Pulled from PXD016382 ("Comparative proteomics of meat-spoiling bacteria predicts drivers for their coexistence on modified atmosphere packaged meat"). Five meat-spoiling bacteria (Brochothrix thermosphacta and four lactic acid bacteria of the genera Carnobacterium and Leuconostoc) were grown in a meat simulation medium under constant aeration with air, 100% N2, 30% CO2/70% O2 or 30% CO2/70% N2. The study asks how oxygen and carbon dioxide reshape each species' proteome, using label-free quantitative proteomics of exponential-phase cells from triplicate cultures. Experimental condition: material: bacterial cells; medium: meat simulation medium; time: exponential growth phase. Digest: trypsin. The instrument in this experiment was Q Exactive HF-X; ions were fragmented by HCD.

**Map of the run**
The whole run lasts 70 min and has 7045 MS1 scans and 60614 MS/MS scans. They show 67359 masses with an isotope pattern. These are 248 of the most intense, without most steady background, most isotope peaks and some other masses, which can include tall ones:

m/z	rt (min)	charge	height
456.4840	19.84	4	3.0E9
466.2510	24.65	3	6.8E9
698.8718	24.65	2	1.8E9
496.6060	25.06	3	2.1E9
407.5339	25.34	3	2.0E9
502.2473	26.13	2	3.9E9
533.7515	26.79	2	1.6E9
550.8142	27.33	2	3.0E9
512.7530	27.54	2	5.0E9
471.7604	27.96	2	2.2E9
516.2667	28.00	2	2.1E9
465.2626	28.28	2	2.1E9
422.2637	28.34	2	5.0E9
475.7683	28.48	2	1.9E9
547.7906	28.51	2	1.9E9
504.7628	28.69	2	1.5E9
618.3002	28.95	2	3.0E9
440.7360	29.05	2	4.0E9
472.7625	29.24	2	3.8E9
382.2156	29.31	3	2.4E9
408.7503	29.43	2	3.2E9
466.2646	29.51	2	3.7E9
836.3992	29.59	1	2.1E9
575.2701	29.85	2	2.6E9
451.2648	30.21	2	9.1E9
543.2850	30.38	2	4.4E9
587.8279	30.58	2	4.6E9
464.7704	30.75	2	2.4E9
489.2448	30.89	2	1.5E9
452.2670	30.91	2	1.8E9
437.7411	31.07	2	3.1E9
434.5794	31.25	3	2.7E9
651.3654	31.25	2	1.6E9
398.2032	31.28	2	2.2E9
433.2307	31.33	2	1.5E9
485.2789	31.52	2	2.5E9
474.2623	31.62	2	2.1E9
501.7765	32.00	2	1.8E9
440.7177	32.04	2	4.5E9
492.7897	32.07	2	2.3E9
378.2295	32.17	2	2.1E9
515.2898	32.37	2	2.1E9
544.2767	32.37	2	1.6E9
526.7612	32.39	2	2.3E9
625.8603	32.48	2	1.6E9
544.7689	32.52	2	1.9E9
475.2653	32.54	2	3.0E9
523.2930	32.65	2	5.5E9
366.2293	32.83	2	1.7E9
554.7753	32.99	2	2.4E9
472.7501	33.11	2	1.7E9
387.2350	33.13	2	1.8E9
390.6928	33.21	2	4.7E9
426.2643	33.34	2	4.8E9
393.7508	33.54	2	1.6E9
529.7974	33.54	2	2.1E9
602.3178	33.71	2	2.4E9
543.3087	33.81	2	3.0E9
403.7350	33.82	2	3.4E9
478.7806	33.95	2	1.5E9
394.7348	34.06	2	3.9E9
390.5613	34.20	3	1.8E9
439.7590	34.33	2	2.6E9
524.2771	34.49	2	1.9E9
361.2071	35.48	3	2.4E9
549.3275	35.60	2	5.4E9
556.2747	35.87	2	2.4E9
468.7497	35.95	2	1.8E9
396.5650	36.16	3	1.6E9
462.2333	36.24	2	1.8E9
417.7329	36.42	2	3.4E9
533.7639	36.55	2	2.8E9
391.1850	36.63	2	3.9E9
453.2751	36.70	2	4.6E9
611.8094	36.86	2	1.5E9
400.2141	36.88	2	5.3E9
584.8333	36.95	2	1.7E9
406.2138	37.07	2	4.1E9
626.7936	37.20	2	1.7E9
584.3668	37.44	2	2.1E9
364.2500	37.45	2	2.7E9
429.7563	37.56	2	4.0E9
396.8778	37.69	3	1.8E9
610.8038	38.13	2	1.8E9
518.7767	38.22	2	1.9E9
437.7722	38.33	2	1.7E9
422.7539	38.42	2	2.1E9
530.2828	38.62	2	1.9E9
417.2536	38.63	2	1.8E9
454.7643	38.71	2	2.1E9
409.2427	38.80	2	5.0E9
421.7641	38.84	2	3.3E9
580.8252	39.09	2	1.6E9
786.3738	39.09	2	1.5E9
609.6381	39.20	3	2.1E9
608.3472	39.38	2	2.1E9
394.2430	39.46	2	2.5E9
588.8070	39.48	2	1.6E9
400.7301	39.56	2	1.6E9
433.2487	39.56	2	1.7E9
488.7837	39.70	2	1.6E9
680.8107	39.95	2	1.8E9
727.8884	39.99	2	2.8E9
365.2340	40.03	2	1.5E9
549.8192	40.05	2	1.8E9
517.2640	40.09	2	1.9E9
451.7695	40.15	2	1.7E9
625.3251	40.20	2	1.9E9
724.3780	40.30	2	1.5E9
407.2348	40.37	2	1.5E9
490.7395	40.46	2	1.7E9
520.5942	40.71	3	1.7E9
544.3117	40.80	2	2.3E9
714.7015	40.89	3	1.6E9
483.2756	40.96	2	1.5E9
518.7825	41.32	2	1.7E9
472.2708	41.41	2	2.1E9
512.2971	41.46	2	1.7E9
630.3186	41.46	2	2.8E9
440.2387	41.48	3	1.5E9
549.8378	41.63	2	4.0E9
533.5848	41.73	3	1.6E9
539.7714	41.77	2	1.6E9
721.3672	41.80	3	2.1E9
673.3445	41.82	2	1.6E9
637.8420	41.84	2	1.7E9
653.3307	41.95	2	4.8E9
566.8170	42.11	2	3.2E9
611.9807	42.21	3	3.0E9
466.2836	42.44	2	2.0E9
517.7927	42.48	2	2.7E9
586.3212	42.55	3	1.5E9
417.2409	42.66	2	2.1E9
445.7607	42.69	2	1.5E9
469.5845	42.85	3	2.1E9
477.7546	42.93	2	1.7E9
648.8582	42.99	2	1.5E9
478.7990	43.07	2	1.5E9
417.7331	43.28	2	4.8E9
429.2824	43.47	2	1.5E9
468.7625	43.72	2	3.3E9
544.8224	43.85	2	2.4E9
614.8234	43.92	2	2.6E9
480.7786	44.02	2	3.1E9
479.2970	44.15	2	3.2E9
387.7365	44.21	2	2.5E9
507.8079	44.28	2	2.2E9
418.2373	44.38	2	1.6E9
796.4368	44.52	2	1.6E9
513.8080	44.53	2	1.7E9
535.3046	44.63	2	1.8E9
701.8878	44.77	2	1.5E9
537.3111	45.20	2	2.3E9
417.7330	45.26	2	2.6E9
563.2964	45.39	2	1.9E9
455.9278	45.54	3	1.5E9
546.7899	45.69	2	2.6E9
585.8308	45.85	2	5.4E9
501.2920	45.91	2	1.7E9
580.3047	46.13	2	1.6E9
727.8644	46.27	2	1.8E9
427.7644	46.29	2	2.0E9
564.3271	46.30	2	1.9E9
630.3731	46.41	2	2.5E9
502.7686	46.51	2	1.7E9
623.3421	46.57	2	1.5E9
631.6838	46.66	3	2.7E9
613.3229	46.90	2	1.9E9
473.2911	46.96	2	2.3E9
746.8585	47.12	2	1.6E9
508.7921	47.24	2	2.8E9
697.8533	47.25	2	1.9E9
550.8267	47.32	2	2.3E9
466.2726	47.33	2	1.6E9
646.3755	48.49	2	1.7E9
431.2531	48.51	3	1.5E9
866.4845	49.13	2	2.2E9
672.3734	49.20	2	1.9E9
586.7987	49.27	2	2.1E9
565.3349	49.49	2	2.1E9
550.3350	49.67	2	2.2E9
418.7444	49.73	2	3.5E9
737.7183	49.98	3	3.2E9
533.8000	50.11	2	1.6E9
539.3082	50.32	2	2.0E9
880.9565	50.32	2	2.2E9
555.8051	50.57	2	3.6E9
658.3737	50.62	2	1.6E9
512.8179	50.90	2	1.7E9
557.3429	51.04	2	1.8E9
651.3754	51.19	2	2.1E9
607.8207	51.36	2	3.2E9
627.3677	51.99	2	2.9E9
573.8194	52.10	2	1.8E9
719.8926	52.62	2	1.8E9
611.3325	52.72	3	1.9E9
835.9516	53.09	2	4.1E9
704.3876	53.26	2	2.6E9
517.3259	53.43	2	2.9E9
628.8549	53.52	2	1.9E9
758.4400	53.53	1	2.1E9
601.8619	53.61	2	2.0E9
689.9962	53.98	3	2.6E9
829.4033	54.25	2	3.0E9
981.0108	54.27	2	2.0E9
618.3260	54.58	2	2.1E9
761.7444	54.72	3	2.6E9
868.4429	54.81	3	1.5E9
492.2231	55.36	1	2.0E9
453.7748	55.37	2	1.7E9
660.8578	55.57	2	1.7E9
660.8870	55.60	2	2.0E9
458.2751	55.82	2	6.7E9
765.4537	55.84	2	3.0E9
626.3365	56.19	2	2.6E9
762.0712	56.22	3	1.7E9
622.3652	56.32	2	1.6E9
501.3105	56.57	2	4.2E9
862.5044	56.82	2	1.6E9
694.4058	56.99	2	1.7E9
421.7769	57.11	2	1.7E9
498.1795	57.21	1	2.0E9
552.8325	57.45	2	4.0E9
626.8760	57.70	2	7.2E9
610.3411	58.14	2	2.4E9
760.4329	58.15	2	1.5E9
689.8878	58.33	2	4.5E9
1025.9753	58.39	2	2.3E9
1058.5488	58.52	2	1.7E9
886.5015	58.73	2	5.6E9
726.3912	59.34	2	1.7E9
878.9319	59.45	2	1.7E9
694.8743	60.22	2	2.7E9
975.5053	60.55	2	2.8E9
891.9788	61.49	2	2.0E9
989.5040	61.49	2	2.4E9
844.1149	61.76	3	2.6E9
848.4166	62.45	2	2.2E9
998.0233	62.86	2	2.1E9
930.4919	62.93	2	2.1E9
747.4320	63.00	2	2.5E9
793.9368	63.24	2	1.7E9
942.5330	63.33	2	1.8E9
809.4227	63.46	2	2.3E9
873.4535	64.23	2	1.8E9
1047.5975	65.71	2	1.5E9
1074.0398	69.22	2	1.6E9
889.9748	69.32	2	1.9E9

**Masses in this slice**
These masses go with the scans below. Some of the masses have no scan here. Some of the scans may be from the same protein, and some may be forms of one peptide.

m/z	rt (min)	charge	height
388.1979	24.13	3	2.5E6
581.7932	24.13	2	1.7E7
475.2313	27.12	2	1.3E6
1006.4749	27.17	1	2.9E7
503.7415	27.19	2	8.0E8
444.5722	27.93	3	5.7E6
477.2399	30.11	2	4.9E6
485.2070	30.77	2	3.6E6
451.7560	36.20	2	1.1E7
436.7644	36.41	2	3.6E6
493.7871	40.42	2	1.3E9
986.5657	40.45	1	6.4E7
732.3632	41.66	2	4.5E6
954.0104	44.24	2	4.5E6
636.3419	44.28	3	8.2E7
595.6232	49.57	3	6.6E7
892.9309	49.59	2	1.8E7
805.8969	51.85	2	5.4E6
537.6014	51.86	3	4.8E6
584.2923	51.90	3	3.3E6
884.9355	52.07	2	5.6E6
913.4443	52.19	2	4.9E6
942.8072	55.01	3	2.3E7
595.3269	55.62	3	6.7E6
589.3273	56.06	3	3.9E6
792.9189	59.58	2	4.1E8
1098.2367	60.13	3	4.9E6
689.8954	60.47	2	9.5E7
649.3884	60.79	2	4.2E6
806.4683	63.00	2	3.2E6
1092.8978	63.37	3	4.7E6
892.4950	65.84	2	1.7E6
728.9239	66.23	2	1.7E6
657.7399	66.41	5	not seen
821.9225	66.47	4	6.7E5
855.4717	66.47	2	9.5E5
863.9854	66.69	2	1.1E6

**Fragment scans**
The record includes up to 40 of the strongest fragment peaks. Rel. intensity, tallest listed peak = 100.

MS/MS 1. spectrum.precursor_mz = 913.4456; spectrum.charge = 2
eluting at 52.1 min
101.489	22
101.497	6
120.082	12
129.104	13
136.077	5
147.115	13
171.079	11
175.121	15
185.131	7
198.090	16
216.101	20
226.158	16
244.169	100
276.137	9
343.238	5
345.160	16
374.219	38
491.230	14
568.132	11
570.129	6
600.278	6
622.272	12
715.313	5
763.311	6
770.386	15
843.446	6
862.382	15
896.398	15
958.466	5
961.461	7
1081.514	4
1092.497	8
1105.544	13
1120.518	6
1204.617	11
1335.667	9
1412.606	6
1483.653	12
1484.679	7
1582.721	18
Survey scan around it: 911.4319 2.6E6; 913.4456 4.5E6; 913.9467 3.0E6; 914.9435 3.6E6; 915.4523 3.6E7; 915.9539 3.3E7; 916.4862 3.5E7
ID: [+57.0215]-GTFQMVFDHYEAVPK
Chance of being right: 70%
Peak identities: y2 = 244.169, b2 = 216.101, b13 = 1582.721, y2-H2O = 226.158, b3-H2O = 345.160, b2-H2O = 198.090, b4 = 491.230, y1 = 147.115, y9 = 1105.544, y1-H2O = 129.104, b5 = 622.272, b12 = 1483.653, immonium F = 120.082, y10 = 1204.617, y11 = 1335.667, internal FQ = 276.137, y7 = 843.446, b11 = 1412.606, immonium Y = 136.077, y3 = 343.238, y8 = 958.466

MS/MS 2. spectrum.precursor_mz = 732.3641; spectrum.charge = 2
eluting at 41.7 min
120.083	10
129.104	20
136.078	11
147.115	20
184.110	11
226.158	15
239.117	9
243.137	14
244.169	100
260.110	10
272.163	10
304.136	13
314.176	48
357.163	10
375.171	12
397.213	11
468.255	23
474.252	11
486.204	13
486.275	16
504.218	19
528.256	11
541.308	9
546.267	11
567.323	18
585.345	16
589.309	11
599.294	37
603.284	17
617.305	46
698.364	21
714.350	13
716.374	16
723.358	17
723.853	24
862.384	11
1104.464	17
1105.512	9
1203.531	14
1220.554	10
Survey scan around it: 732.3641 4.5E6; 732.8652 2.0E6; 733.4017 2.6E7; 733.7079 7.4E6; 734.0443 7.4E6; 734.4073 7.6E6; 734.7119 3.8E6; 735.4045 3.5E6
ID: QMVFDHYEAVPK
Chance of being right: 75%
Peak identities: y2 = 244.169, p-NH3++ = 723.853, y1 = 147.115, y1-H2O = 129.104, b9-NH3 = 1104.464, p-H2O++ = 723.358, y2-H2O = 226.158, b10-NH3 = 1203.531, internal EAVP = 397.213, immonium Y = 136.078, b10 = 1220.554, immonium F = 120.083, b2 = 260.110

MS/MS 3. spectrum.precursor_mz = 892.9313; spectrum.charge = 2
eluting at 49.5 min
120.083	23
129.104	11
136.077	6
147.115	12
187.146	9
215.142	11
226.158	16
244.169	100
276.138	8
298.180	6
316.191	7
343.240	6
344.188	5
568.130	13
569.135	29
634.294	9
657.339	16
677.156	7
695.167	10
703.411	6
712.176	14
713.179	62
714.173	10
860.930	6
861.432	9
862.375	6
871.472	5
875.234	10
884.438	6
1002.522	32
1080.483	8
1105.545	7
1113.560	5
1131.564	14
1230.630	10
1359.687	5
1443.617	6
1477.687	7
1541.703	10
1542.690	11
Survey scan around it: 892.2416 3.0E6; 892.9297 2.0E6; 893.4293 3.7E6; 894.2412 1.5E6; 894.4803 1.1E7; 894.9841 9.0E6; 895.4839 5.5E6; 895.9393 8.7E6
ID: GTFQM[+15.9949]VFDHYEAVPK
Chance of being right: 90%
Peak identities: y2 = 244.169, immonium F = 120.083, y2-H2O = 226.158, y1 = 147.115, y1-H2O = 129.104, b13 = 1541.703, p-CH4SO++ 13C = 861.432, y9 = 1105.545, b13-CH4SO = 1477.687, immonium Y = 136.077, p-CH4SO++ = 860.930, y3 = 343.240

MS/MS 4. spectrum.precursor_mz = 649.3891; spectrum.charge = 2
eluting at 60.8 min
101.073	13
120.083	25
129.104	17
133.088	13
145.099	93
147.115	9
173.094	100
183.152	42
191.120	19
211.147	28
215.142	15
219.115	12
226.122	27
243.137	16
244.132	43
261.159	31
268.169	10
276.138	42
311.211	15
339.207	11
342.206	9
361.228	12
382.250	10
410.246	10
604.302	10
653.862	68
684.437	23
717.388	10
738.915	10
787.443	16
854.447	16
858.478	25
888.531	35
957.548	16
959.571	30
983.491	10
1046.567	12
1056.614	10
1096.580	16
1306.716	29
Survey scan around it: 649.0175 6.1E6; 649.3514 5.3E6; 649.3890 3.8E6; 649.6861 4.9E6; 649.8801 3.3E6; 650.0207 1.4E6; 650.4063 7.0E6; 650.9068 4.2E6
ID: AGPLAGFPLVDLK
Chance of being right: 90%
Peak identities: y8 = 888.531, y9 = 959.571, b3 = 226.122, immonium F = 120.083, y6 = 684.437, y1-H2O = 129.104, a4 = 311.211, a2 = 101.073, b4 = 339.207, a5 = 382.250, b5 = 410.246, y1 = 147.115

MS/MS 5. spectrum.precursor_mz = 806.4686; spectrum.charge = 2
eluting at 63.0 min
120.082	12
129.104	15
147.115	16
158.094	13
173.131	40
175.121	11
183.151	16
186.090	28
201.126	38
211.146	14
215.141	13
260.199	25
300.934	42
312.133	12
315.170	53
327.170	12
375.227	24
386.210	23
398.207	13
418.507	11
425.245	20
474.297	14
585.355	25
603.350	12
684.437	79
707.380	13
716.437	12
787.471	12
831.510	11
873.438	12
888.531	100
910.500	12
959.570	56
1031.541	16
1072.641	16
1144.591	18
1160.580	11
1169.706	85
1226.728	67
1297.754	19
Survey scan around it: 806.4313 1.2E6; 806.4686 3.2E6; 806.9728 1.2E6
Relative to scan 4, this peptide measures about 314.16 Da heavier. Shared peaks include scan 4's y1, y6, y8 and y9.
ID: SLNAGPLAGFPLVDLK
Chance of being right: 99%
Peak identities: y8 = 888.531, y11 = 1169.706, y6 = 684.437, y12 = 1226.728, y9 = 959.570, b3 = 315.170, a2 = 173.131, b2 = 201.126, internal NA = 186.090, y11++ = 585.355, y2 = 260.199, y3 = 375.227, b4 = 386.210, internal PLVD = 425.245, y13 = 1297.754, y1 = 147.115, internal PL-CO = 183.151, y10 = 1072.641, y1-H2O = 129.104, internal PL = 211.146, y4 = 474.297, b8-NH3 = 707.380, internal NA-CO = 158.094, immonium F = 120.082, y7 = 831.510

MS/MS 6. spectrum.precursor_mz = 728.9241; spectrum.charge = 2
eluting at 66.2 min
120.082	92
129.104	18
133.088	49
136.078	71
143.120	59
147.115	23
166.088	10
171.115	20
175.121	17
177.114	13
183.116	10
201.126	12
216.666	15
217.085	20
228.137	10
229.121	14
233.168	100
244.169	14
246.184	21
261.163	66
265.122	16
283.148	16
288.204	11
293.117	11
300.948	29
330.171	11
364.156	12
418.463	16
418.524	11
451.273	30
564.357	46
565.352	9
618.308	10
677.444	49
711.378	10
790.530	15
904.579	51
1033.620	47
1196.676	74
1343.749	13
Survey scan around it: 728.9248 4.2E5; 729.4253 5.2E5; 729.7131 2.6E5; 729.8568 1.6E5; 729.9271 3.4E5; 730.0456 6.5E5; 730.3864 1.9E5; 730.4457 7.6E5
ID: IFYENLLLYLR
Chance of being right: 99%
Peak identities: a2 = 233.168, immonium F = 120.082, y9 = 1196.676, immonium Y = 136.078, b2 = 261.163, y7 = 904.579, y5 = 677.444, y8 = 1033.620, y4 = 564.357, y3 = 451.273, y1 = 175.121, internal YE-CO = 265.122, y6 = 790.530, y10 = 1343.749, internal YE = 293.117, y2 = 288.204, internal NL = 228.137

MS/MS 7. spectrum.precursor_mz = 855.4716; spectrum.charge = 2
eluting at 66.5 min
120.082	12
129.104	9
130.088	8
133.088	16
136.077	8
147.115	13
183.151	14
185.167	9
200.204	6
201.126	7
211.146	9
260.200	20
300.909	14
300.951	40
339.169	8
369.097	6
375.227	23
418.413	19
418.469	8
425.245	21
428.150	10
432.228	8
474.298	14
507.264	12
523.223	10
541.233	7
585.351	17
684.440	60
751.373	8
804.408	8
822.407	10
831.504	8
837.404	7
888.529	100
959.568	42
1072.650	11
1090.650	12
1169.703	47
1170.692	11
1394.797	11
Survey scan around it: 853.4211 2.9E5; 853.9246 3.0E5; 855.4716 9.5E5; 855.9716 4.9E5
Compared with scan 5, the neutral mass is about 98.01 Da heavier. Recurring here: that scan's y4, y6, y7, y8, y9, y10, y11 and y11++.
ID: DSLN[-17.0265]AGPLAGFPLVDLK
Chance of being right: 70%
Peak identities: y8 = 888.529, y6 = 684.440, y11 = 1169.703, y9 = 959.568, y3 = 375.227, internal PLVD = 425.245, y2 = 260.200, y11++ = 585.351, y4 = 474.298, internal PL-CO = 183.151, y1 = 147.115, immonium F = 120.082, y10 = 1072.650, y14 = 1394.797, b9 = 822.407, b6-H2O = 523.223, internal PL = 211.146, y1-H2O = 129.104, b8 = 751.373, y7 = 831.504, b9-H2O = 804.408, internal LN[-17.0265]AG = 339.169, y1-NH3 = 130.088, b6 = 541.233, internal SL = 201.126

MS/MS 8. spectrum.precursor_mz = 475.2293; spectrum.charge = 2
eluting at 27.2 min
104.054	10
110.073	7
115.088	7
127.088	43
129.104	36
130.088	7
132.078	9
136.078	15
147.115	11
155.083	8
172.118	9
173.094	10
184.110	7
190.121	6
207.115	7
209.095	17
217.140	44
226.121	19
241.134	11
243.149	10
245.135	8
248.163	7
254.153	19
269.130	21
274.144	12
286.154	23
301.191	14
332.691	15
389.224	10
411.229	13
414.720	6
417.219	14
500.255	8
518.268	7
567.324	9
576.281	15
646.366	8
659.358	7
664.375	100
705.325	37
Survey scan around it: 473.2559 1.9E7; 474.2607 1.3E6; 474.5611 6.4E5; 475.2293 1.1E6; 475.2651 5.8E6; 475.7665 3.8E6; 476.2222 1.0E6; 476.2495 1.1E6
ID: MIEGQESR
Chance of being right: 30%
Peak identities: a2 = 217.140, y6 = 705.325, y5 = 576.281, immonium M = 104.054, b2 = 245.135

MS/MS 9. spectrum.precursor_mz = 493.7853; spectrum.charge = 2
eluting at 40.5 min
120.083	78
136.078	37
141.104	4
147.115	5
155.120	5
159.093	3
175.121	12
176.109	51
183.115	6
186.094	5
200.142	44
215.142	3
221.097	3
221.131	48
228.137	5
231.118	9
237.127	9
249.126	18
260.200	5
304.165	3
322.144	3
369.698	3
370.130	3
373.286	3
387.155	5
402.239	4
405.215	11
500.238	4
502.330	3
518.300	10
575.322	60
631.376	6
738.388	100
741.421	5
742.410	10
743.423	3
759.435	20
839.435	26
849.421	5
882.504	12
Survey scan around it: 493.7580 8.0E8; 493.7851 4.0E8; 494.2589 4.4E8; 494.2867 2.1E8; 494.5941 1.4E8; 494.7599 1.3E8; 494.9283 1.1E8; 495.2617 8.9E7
ID: NIQEEIIK
Chance of being right: 99%
Peak identities: a2 = 200.142, y6 = 759.435, y6-NH3 = 742.410, y5 = 631.376, y6-H2O = 741.421, b2 = 228.137, y1 = 147.115, y2 = 260.200, y4 = 502.330, y3 = 373.286
Probable second peptide in the scan: FTYGLTER, 2+, precursor 493.76. Ions: y1 = 175.121, b2 = 249.126, y2 = 304.165, y3 = 405.215, y4 = 518.300, y5 = 575.322, y6 = 738.388, y7 = 839.435

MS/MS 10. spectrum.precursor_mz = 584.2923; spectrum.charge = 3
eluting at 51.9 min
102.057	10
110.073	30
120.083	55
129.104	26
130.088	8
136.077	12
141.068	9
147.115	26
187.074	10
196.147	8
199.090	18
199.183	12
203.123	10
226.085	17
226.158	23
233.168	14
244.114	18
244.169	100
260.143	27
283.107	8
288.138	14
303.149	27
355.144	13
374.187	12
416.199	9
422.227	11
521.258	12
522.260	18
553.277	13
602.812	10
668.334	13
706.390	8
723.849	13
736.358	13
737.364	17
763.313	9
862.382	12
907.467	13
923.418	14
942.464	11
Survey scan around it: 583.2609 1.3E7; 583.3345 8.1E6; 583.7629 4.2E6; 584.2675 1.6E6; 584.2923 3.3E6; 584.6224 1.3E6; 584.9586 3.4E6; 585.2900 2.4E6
ID: GT[-18.0106]FQMVFDHYEAVPK
Chance of being right: 85%
Peak identities: y2 = 244.169, immonium F = 120.083, immonium H = 110.073, a3 = 260.143, y1 = 147.115, y1-H2O = 129.104, y2-H2O = 226.158, b3 = 288.138, y12-NH3++ = 723.849, y9++ = 553.277, y11++ = 668.334, immonium Y = 136.077, y7++ = 422.227, y10++ = 602.812, immonium E = 102.057, b2 = 141.068, b4 = 416.199, y6 = 706.390, y1-NH3 = 130.088

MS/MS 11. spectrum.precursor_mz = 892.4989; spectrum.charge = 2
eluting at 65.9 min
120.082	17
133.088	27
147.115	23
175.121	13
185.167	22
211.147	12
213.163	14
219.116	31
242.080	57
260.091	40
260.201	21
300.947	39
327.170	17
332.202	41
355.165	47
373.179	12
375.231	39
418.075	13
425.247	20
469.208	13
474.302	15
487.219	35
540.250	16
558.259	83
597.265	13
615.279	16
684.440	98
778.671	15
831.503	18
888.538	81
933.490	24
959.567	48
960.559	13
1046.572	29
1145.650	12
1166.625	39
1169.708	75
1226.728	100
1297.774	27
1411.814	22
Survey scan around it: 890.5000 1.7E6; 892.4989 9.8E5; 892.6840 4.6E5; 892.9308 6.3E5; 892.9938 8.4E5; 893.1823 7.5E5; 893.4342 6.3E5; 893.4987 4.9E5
Compared with scan 5, this peptide measures about 172.06 Da heavier. Recurring here: scan 5's y4, y6, y7, y8, y9, y11, y12 and y13. Moved by the same mass: that scan's b2 to 373.179 (b3 here), b3 to 487.219 (b4 here), b4 to 558.259 (b5 here).
ID: [+57.0215]-DSLNAGPLAGFPLVDLK
Chance of being right: 55%
Close rivals: D[+57.0215]SLNAGPLAGFPLVDLK (confidence 20%)
Peak identities (top candidate): y12 = 1226.728, y6 = 684.440, b5 = 558.259, y8 = 888.538, y11 = 1169.708, b2-H2O = 242.080, y9 = 959.567, b3-H2O = 355.165, b2 = 260.091, y3 = 375.231, b4 = 487.219, y13 = 1297.774, y1 = 147.115, y14 = 1411.814, internal LV-CO = 185.167, y2 = 260.201, internal PLVD = 425.247, y7 = 831.503, immonium F = 120.082, b6 = 615.279, b5-H2O = 540.250, y4 = 474.302, internal LV = 213.163, b4-H2O = 469.208, b6-H2O = 597.265, internal PL = 211.147, b3 = 373.179

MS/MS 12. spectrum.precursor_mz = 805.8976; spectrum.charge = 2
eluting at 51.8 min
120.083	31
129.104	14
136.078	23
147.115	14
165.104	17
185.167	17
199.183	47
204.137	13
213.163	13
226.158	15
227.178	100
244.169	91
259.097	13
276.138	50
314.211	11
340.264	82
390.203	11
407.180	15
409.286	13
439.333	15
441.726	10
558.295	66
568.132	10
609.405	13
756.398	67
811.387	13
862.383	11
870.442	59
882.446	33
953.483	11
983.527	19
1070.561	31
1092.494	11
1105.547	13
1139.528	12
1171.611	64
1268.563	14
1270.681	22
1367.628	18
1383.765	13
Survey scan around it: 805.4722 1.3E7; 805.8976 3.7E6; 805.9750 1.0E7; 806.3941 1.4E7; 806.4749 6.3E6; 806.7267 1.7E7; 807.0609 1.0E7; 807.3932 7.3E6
Relative to scan 3, this peptide measures about 174.07 Da lighter. Shared peaks include scan 3's y1, y2 and y9. Moved by the same mass: that scan's b13 to 1367.628 (b11 here).
ID: FQMVFDHYEAVPK
Chance of being right: 99%
Peak identities: y2 = 244.169, b2 = 276.138, immonium F = 120.083, immonium Y = 136.078, b11 = 1367.628, b3 = 407.180, y2-H2O = 226.158, b10 = 1268.563, y1-H2O = 129.104, y1 = 147.115, y9 = 1105.547

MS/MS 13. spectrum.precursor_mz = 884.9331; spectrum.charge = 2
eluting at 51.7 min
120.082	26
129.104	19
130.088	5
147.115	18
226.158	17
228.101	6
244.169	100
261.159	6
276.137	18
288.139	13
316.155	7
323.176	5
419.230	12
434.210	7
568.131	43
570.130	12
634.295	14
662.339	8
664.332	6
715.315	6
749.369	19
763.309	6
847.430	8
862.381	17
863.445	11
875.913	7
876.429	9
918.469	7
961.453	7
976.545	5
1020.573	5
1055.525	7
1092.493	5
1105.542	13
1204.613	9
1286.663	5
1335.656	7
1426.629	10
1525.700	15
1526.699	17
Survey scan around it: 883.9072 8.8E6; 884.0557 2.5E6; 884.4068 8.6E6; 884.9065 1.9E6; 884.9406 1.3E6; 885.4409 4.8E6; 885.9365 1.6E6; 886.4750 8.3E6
Compared with scan 3, the neutral mass is about 16.00 Da lighter. Recurring here: scan 3's y1, y2 and y9. Shifted by that mass: scan 3's b13 to 1525.700.
ID: GTFQMVFDHYEAVPK
Chance of being right: 90%
Peak identities: y2 = 244.169, immonium F = 120.082, y1-H2O = 129.104, y1 = 147.115, internal FQ = 276.137, b13 13C = 1526.699, y2-H2O = 226.158, b13 = 1525.700, y9 = 1105.542, b3-H2O = 288.139, b12 = 1426.629, y10 = 1204.613, b4 = 434.210, y11 = 1335.656, y1-NH3 = 130.088

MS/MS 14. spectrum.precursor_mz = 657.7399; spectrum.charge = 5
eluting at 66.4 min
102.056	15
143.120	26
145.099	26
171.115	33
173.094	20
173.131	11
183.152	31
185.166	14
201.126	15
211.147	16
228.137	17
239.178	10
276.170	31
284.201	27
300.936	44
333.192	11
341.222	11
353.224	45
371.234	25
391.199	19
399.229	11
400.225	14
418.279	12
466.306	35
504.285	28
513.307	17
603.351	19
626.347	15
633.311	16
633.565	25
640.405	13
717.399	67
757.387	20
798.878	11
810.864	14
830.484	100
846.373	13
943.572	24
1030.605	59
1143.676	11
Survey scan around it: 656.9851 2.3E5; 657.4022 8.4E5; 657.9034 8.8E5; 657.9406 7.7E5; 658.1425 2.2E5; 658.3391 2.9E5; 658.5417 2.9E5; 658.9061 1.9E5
ID: TAGAVILEPIMAVDIVAPEDNLGDVMGHVSAR with an aluminium ion in place of three protons (+23.958 Da) (unlocalised)
Chance of being right: 40%
Peak identities: a2 = 145.099, y7 = 757.387, b2 = 173.094, b6 = 513.307, immonium E = 102.056, y6 = 626.347, b5 = 400.225, y15++ = 810.864, y16++ = 846.373, y3 = 333.192

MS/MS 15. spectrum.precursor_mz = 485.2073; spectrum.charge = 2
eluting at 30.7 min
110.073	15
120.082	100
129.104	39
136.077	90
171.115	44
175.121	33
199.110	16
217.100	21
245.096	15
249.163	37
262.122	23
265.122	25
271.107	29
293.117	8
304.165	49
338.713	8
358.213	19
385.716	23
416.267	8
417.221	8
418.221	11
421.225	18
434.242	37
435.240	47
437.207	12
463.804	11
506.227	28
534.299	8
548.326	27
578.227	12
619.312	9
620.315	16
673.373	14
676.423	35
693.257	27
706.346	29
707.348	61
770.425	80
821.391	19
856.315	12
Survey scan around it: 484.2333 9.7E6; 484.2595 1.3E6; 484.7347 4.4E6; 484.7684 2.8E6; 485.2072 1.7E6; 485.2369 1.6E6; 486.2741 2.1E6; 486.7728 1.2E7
ID: LYDGSYHD
Chance of being right: 75%
Peak identities: immonium Y = 136.077, a2 = 249.163, y2 = 271.107, y6 = 693.257, immonium H = 110.073, y5 = 578.227, y7 = 856.315

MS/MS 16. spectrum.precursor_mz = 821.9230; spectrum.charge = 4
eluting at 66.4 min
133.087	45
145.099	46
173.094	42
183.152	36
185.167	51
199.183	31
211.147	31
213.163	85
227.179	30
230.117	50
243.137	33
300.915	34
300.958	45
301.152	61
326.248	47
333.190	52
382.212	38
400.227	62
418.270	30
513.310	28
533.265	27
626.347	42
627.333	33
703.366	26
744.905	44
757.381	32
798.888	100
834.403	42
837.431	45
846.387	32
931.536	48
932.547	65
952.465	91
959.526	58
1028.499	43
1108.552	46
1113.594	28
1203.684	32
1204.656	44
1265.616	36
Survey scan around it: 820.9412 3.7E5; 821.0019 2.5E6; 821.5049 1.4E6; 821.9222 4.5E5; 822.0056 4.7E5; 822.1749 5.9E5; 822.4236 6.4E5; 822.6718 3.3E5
ID: TAGAVILEPIMAVDIVAPEDNLGDVMGHVSAR and an aluminium ion in place of three protons (+23.958 Da), position not fixed by the fragments
Chance of being right: 40%
Peak identities: y18++ = 952.465, b5 = 400.227, b4 = 301.152, y3 = 333.190, b3 = 230.117, internal VIL = 326.248, a2 = 145.099, y10 = 1028.499, b2 = 173.094, y6 = 626.347, b5-H2O = 382.212, y24++ = 1265.616, y7 = 757.381, y16++ = 846.387, b6 = 513.310

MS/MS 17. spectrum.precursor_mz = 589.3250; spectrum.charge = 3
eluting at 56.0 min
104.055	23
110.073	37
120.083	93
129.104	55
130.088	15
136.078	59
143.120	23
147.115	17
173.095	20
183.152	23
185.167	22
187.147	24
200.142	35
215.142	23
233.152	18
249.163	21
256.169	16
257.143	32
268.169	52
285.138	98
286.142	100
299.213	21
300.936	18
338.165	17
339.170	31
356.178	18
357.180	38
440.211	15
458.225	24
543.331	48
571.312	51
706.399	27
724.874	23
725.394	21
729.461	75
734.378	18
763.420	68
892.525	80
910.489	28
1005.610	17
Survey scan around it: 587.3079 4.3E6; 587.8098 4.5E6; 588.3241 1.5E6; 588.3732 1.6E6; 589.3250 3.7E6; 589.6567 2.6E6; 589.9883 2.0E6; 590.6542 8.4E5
ID: AKVPLSEMFGYAT[-18.0106]TLR
Chance of being right: 20%
Close rivals: AKVPLSEMFGYATT[-18.0106]LR (confidence 20%)
Peak identities (top candidate): immonium F = 120.083, y7 = 763.420, immonium Y = 136.078, y5 = 543.331, b2 = 200.142, y8 = 910.489, y6 = 706.399, immonium M = 104.055, b3 = 299.213, y13++ = 734.378

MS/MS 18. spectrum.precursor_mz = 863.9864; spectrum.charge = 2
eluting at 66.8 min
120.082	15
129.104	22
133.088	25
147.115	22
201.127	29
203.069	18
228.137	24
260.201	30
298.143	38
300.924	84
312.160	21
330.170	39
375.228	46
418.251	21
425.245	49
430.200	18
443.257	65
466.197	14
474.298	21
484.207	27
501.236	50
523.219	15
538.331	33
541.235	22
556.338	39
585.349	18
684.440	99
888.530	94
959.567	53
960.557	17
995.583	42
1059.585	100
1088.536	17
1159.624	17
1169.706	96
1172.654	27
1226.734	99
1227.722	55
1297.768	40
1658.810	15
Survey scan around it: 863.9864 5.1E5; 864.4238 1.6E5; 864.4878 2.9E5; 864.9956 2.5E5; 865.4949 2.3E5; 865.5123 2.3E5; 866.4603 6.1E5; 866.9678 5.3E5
Against scan 5, the neutral mass is about 115.04 Da heavier. The peaks in common include scan 5's y4, y6, y8, y9, y11, y11++, y12 and y13. Moved by the same mass: that scan's b3 to 430.200 (b4 here), b4 to 501.236 (b5 here).
ID: DSLNAGPLAGFPLVDLK
Chance of being right: 99%
Peak identities: y6 = 684.440, y12 = 1226.734, y11 = 1169.706, y8 = 888.530, y9 = 959.567, b5 = 501.236, internal PLVD = 425.245, y3 = 375.228, y13 = 1297.768, b3-H2O = 298.143, internal PLVDL = 538.331, y2 = 260.201, internal SL = 201.127, b5-NH3 = 484.207, internal LN = 228.137, y1-H2O = 129.104, y1 = 147.115, b6-NH3 = 541.235, y4 = 474.298, y11++ = 585.349, b4 = 430.200, b2 = 203.069, immonium F = 120.082

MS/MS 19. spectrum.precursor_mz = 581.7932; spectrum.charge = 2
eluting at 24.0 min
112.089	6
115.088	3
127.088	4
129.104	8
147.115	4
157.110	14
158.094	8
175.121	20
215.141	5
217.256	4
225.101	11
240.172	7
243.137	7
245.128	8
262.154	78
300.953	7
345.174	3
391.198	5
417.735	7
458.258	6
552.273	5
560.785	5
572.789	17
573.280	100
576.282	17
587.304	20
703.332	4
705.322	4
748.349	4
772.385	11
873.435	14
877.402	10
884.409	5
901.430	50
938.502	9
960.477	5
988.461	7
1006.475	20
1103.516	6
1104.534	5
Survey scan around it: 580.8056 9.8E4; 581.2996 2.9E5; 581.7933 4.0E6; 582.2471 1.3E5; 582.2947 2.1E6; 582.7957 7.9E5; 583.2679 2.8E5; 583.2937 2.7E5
ID: RGMIEGQESR
Chance of being right: 99%
Peak identities: p-NH3++ = 573.280, y2 = 262.154, b8 = 901.430, y9 = 1006.475, y1 = 175.121, b5 = 587.304, p-H2O++ = 572.789, y5 = 576.282, y1-H2O = 157.110, a8 = 873.435, b7 = 772.385, y1-NH3 = 158.094, y2-NH3 = 245.128, b9 = 988.461, internal IE = 243.137, immonium R-NH3 = 112.089, b4 = 458.258, internal IE-CO = 215.141, y3 = 391.198, b8-NH3 = 884.409, y6 = 705.322, b3 = 345.174

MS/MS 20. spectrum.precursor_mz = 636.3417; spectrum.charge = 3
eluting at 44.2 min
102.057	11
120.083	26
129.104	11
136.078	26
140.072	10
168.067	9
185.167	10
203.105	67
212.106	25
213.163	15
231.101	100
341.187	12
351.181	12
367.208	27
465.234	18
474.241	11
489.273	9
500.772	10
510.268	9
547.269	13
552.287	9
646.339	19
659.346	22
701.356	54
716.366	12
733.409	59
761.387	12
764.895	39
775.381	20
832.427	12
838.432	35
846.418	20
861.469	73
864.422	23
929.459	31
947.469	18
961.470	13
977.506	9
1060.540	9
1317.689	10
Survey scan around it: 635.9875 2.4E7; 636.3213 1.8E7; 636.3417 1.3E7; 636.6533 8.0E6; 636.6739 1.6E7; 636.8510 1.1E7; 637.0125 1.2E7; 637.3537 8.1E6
ID: REFNVEATVGAPQVAYR
Chance of being right: 99%
Peak identities: y8 = 861.469, y6 = 733.409, b8-H2O = 929.459, y6++ = 367.208, immonium Y = 136.078, immonium F = 120.083, b6 = 775.381, b7 = 846.418, b5 = 646.339, b8-H2O++ = 465.234, b8 = 947.469, b4 = 547.269, immonium E = 102.057, b8++ = 474.241, b10++ = 552.287
Probable second peptide in the scan: TEFPNPDKIYPDENVK, 3+, precursor 635.99. Ions: b2 = 231.101, y4 = 489.273, y6 = 701.356, y7 = 864.422, y8 = 977.506, y11 = 1317.689

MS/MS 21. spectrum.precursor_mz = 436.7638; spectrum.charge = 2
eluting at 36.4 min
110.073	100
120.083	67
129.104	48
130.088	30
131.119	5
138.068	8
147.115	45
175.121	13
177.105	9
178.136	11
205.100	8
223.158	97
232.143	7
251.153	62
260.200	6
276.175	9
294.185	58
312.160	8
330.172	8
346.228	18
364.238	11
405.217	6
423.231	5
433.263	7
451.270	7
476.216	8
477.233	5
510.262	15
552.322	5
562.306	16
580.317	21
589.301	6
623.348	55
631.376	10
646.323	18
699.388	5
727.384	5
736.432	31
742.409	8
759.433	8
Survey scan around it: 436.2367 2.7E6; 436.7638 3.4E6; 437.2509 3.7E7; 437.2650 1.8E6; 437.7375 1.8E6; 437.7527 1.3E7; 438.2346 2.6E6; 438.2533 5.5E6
Compared with scan 9, the neutral mass is about 114.04 Da lighter. The peaks in common include scan 9's y1, y2, y5 and y6.
ID: IQEEIIK
Chance of being right: 60%
Peak identities: y1 = 147.115, y1-NH3 = 130.088, y5 = 631.376, y6 = 759.433, y6-NH3 = 742.409, y2 = 260.200

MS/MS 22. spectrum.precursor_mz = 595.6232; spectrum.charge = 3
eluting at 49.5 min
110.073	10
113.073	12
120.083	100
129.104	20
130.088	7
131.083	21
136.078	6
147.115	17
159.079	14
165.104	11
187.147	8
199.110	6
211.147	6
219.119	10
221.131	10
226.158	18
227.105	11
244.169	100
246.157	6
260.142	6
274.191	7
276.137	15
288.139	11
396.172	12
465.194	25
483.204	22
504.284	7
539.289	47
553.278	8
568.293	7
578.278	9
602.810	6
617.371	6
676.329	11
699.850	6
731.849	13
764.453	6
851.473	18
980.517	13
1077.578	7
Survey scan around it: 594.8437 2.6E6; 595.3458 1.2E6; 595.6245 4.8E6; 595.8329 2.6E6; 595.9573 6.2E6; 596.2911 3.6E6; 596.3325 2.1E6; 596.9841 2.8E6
Compared with scan 10, the neutral mass is about 33.99 Da heavier. Recurring here: that scan's y1, y2, y9++ and y10++.
ID: GTFQM[+15.9949]VFDHYEAVPK
Chance of being right: 90%
Peak identities: immonium F = 120.083, y2 = 244.169, a2 = 131.083, y1-H2O = 129.104, y2-H2O = 226.158, y1 = 147.115, internal FQ = 276.137, b2 = 159.079, y12-NH3++ = 731.849, b3-H2O = 288.139, y11++ = 676.329, immonium H = 110.073, y9++ = 553.278, y1-NH3 = 130.088, immonium Y = 136.078, y10++ = 602.810
Probable second peptide in the scan: IPESFITEVR, 2+, precursor 595.83. Ions: b2 = 211.147, y2 = 274.191, y4 = 504.284, y5 = 617.371, y7 = 851.473, y8 = 980.517, y9 = 1077.578

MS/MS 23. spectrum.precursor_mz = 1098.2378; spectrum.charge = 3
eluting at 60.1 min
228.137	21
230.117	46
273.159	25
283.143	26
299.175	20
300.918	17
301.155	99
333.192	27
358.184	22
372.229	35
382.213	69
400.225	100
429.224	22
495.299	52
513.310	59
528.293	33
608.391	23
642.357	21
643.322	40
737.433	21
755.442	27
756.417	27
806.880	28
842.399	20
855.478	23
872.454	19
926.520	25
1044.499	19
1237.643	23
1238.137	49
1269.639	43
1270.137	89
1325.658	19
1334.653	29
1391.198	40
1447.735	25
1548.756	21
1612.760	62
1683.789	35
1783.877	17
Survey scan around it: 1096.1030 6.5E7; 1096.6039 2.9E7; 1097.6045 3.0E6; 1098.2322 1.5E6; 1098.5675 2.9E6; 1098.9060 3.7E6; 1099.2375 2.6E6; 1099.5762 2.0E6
ID: TAGAVILEPIM[+15.9949]AVDIVAPEDNLGDVM[+15.9949]GHVSAR
Chance of being right: 90%
Peak identities: b5 = 400.225, b4 = 301.155, y24++ 13C = 1270.137, b5-H2O = 382.213, y15 = 1612.760, b6 = 513.310, b6-H2O = 495.299, y24-CH4SO++ 13C = 1238.137, b3 = 230.117, y24++ = 1269.639, internal PIM[+15.9949]AVD = 643.322, y16 = 1683.789, a5 = 372.229, internal PIM[+15.9949]AV = 528.293, y15++ = 806.880, y3 = 333.192, b8 = 755.442, b4-H2O = 283.143, a4 = 273.159, b7-H2O = 608.391, y24-CH4SO++ = 1237.643, internal PIM[+15.9949]A = 429.224, internal PIM[+15.9949] = 358.184, internal NL = 228.137, y15-CH4SO = 1548.756, b8-H2O = 737.433, internal AGAV = 299.175, y16++ = 842.399, y25-NH3++ = 1325.658, y10 = 1044.499, y8 = 872.454

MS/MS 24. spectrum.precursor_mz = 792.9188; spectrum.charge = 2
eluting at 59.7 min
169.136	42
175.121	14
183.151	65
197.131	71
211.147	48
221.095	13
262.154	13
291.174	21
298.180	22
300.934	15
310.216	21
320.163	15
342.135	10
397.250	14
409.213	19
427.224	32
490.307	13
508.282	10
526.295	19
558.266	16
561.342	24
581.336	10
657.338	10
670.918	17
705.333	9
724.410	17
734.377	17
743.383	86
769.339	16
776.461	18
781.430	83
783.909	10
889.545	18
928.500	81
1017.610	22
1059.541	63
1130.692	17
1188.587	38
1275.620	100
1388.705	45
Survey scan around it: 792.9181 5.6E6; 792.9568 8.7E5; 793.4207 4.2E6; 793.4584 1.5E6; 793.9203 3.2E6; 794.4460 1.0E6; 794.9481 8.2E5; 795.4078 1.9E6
ID: VPLSEMFGYATTLR
Chance of being right: 99%
Peak identities: y11 = 1275.620, y13++ = 743.383, y7 = 781.430, y8 = 928.500, b2 = 197.131, internal PL-CO = 183.151, y9 = 1059.541, internal PL = 211.147, y12 = 1388.705, a2 = 169.136, y10 = 1188.587, internal PLSE = 427.224, y5 = 561.342, internal PLS = 298.180, b3 = 310.216, b5 = 526.295, y13-H2O++ = 734.377, y6 = 724.410, internal PLSEM = 558.266, y1 = 175.121, b4 = 397.250, internal GY = 221.095, y4 = 490.307, b6 = 657.338, b5-H2O = 508.282, p-H2O++ = 783.909, internal PLSEMF = 705.333
Probable second peptide in the scan: EDPILQITQTVSLK, 2+, precursor 792.96. Ions: b3 = 342.135, y7 = 776.461, y8 = 889.545, y9 = 1017.610, y10 = 1130.692

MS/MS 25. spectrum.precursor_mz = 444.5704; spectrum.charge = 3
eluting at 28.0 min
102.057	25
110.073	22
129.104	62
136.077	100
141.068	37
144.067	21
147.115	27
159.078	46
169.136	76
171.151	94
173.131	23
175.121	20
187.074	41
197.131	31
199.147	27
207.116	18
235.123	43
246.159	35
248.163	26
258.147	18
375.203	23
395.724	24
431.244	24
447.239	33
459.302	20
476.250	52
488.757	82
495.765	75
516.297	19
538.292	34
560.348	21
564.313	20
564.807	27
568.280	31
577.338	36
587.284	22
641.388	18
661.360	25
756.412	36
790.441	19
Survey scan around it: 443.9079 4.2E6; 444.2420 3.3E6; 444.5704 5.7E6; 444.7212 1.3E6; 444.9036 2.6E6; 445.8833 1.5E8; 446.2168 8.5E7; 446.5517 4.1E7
ID: ADQDKLSN[+0.9840]AIQK
Chance of being right: 40%
Peak identities: y1-H2O = 129.104, a2 = 159.078, b2 = 187.074, y7-H2O = 756.412, y1 = 147.115, y10-NH3++ = 564.807, y6 = 661.360, y10-H2O++ = 564.313, y2-NH3 = 258.147

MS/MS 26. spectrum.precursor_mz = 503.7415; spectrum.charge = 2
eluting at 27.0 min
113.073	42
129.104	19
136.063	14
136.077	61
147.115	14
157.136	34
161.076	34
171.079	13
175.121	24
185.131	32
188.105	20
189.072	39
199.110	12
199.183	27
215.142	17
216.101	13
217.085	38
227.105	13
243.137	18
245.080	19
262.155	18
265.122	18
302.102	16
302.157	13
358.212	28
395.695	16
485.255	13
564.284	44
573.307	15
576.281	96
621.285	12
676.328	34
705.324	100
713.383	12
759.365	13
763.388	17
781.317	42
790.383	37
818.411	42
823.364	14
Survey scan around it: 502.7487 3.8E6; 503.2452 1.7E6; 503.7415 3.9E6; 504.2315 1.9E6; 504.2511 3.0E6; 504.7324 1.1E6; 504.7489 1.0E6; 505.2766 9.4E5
Compared with scan 19, this peptide measures about 156.10 Da lighter. Shared peaks include that scan's y1, y2, y5 and y6. Shifted by that mass: scan 19's b3 to 189.072 (b2 here), b4 to 302.157 (b3 here).
ID: GMIEGQESR
Chance of being right: 99%
Peak identities: y6 = 705.324, y5 = 576.281, y7 = 818.411, b2 = 189.072, a2 = 161.076, y1 = 175.121, y2 = 262.155, b3 = 302.157

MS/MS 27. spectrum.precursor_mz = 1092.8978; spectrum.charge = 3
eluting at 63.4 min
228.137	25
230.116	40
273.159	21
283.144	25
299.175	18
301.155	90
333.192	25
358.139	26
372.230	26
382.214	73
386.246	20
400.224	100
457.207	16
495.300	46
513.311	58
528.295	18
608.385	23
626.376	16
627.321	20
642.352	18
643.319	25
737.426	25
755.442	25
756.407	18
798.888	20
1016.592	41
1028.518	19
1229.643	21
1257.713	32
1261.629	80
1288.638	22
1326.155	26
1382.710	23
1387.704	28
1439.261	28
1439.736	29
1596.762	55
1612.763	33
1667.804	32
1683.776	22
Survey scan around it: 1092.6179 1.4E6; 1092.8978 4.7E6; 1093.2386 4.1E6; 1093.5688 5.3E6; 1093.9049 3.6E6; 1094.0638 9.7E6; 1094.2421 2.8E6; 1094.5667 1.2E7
Against scan 23, the neutral mass is about 16.02 Da lighter. Recurring here: that scan's b3, b4, b5, b6, b8 and y3. Moved by the same mass, divided by the ion's charge: that scan's y15 to 1596.762, y15++ to 798.888, y16 to 1667.804, y24++ to 1261.629.
ID: TAGAVILEPIM[+15.9949]AVDIVAPEDNLGDVMGHVSAR
Chance of being right: 90%
Peak identities: b5 = 400.224, b4 = 301.155, y24++ = 1261.629, b5-H2O = 382.214, b6 = 513.311, y15 = 1596.762, b6-H2O = 495.300, b3 = 230.116, y16 = 1667.804, y27++ = 1439.261, y25++ = 1326.155, a5 = 372.230, y3 = 333.192, b4-H2O = 283.144, internal NL = 228.137, internal PIM[+15.9949]AVD = 643.319, b8-H2O = 737.426, b8 = 755.442, b7-H2O = 608.385, y26++ = 1382.710, a4 = 273.159, y24-CH4SO++ = 1229.643, y15++ = 798.888, y10 = 1028.518, internal PIM[+15.9949]AV = 528.295, internal AGAV = 299.175

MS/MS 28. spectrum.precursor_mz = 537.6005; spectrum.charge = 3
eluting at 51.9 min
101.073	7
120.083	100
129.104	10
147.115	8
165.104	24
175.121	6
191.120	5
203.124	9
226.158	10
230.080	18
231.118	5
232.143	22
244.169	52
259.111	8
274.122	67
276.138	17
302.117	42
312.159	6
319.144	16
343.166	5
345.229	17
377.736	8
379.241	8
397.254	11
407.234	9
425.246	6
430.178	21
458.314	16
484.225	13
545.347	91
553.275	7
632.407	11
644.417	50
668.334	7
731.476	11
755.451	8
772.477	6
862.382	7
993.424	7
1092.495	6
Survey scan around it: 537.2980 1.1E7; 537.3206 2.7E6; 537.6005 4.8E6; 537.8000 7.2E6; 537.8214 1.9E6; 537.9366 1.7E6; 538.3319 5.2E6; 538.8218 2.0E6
Same neutral mass as scan 12, in a different charge state and at about the same time. Shared peaks include that scan's b2, y1 and y2.
ID: FQMVFDHYEAVPK
Chance of being right: 85%
Peak identities: immonium F = 120.083, y2 = 244.169, internal HYE = 430.178, b2 = 276.138, y4-NH3 = 397.254, y1-H2O = 129.104, y2-H2O = 226.158, y1 = 147.115, b2-NH3 = 259.111, immonium Q = 101.073, y9++ = 553.275, y11++ = 668.334

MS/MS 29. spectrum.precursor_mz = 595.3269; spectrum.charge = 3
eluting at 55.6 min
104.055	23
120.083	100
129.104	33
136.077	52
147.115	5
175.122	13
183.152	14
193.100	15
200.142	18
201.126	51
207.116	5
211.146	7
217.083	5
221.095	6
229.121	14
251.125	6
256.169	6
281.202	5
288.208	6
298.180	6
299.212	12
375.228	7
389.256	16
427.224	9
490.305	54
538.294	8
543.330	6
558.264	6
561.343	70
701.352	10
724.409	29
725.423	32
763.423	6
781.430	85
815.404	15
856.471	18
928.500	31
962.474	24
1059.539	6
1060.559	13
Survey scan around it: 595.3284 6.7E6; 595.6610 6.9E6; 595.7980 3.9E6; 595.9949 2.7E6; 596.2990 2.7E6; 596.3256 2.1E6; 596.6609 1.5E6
Against scan 24, this peptide measures about 199.14 Da heavier. The peaks in common include that scan's y1, y4, y5, y6, y7, y8 and y9. Shifted by that mass: that scan's b5 to 725.423 (b7 here), b6 to 856.471 (b8 here).
ID: AKVPLSEMFGYATTLR
Chance of being right: 99%
Peak identities: immonium F = 120.083, y7 = 781.430, y5 = 561.343, y4 = 490.305, immonium Y = 136.077, internal LS = 201.126, b7 = 725.423, y8 = 928.500, y6 = 724.409, immonium M = 104.055, b2 = 200.142, b8 = 856.471, y3 = 389.256, internal GY-CO = 193.100, internal PL-CO = 183.152, y1 = 175.122, b10 = 1060.559, b3 = 299.212, internal PLSE = 427.224, internal PL = 211.146, y5-H2O = 543.330, internal PLSEM = 558.264, y7-H2O = 763.423, y9 = 1059.539, internal GY = 221.095, y2 = 288.208, internal PLS = 298.180, b3-H2O = 281.202, internal SE = 217.083

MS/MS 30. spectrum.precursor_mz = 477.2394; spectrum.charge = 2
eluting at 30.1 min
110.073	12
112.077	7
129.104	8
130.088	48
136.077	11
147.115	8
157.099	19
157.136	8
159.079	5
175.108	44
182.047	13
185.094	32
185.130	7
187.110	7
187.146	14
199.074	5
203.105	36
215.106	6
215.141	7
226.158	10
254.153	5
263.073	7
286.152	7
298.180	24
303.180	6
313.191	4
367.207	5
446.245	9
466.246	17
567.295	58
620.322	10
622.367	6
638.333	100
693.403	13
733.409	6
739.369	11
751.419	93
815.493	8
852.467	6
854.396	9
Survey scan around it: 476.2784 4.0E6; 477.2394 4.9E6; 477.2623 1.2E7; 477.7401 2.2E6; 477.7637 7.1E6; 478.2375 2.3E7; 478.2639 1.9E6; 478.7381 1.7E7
ID: VDSSEAAFK
Chance of being right: 40%
Peak identities: y1-NH3 = 130.088, y7 = 739.369, y8 = 854.396, y1 = 147.115, a2 = 187.110, b2 = 215.106

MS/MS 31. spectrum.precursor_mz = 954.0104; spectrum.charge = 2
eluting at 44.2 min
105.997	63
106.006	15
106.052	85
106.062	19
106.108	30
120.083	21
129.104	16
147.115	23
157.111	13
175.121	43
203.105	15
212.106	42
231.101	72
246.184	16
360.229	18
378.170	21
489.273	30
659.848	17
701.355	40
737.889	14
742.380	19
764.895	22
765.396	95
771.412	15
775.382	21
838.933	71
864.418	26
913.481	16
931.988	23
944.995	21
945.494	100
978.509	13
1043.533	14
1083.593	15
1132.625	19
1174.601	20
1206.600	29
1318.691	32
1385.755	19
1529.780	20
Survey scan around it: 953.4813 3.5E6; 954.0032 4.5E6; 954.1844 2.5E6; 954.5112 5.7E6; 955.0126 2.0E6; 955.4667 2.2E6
ID: REFNVEATVGAPQVAYR
Chance of being right: 90%
Peak identities: p-NH3++ = 945.494, y1 = 175.121, b6 = 775.382, immonium F = 120.083, p-H2O++ = 944.995, b11 = 1174.601, y11 = 1132.625, y14++ = 737.889, y1-H2O = 157.111

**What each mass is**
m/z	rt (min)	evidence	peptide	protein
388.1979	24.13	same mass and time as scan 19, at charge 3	RGMIEGQESR	fusA
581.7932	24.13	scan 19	RGMIEGQESR	fusA
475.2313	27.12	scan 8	MIEGQESR (only a guess)	fusA, if the peptide is right
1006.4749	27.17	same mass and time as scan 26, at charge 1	GMIEGQESR	fusA
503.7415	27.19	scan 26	GMIEGQESR	fusA
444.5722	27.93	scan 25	ADQDKLSN[+0.9840]AIQK (only a guess)	fusA, if the peptide is right
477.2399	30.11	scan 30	VDSSEAAFK (only a guess)	fusA, if the peptide is right
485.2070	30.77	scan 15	LYDGSYHD (uncertain)	fusA, if the peptide is right
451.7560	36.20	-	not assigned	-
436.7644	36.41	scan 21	IQEEIIK (uncertain)	fusA, if the peptide is right
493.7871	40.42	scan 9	NIQEEIIK	fusA
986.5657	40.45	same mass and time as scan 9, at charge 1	NIQEEIIK	fusA
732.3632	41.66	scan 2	QMVFDHYEAVPK (uncertain)	fusA, if the peptide is right
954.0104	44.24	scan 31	REFNVEATVGAPQVAYR	fusA
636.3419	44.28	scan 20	REFNVEATVGAPQVAYR	fusA
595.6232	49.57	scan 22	GTFQM[+15.9949]VFDHYEAVPK	fusA
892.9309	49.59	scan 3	GTFQM[+15.9949]VFDHYEAVPK	fusA
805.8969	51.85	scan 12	FQMVFDHYEAVPK	fusA
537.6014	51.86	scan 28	FQMVFDHYEAVPK	fusA
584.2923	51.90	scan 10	GT[-18.0106]FQMVFDHYEAVPK	fusA
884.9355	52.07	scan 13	GTFQMVFDHYEAVPK	fusA
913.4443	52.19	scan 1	[+57.0215]-GTFQMVFDHYEAVPK (uncertain)	fusA, if the peptide is right
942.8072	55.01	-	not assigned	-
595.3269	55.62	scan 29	AKVPLSEMFGYATTLR	fusA
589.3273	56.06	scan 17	AKVPLSEMFGYAT[-18.0106]TLR (only a guess)	fusA, if the peptide is right
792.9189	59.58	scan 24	VPLSEMFGYATTLR	fusA
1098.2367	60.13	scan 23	TAGAVILEPIM[+15.9949]AVDIVAPEDNLGDVM[+15.9949]GHVSAR	fusA
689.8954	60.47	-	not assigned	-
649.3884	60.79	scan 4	AGPLAGFPLVDLK	fusA
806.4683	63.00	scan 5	SLNAGPLAGFPLVDLK	fusA
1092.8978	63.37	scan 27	TAGAVILEPIM[+15.9949]AVDIVAPEDNLGDVMGHVSAR	fusA
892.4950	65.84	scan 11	[+57.0215]-DSLNAGPLAGFPLVDLK (uncertain)	fusA, if the peptide is right
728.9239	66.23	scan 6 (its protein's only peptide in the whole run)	IFYENLLLYLR	Integral membrane protein (A0ABP2BBI4) (rests on one peptide)
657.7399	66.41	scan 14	TAGAVILEPIMAVDIVAPEDNLGDVMGHVSAR, carrying an aluminium ion in place of three protons (+23.958 Da) at an undetermined site (only a guess)	fusA, if the peptide is right
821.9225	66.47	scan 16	TAGAVILEPIMAVDIVAPEDNLGDVMGHVSAR and an aluminium ion in place of three protons (+23.958 Da), position not fixed by the fragments (only a guess)	fusA, if the peptide is right
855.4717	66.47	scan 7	DSLN[-17.0265]AGPLAGFPLVDLK (uncertain)	fusA, if the peptide is right
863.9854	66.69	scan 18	DSLNAGPLAGFPLVDLK	fusA

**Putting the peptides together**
- Scans 3, 4, 5, 9, 10, 12, 13, 18, 19, 20, 22, 23, 24, 26, 27, 28, 29 and 31: 12 peptides of Elongation factor G (fusA, A0A9Q3XSP0). These scans cover residues 476-492, 556-572, 604-645, 653-668 and 675-697 of its 703 residues. Scans 1, 2, 7, 8, 11, 14, 15, 16, 17, 21, 25 and 30 may belong here too.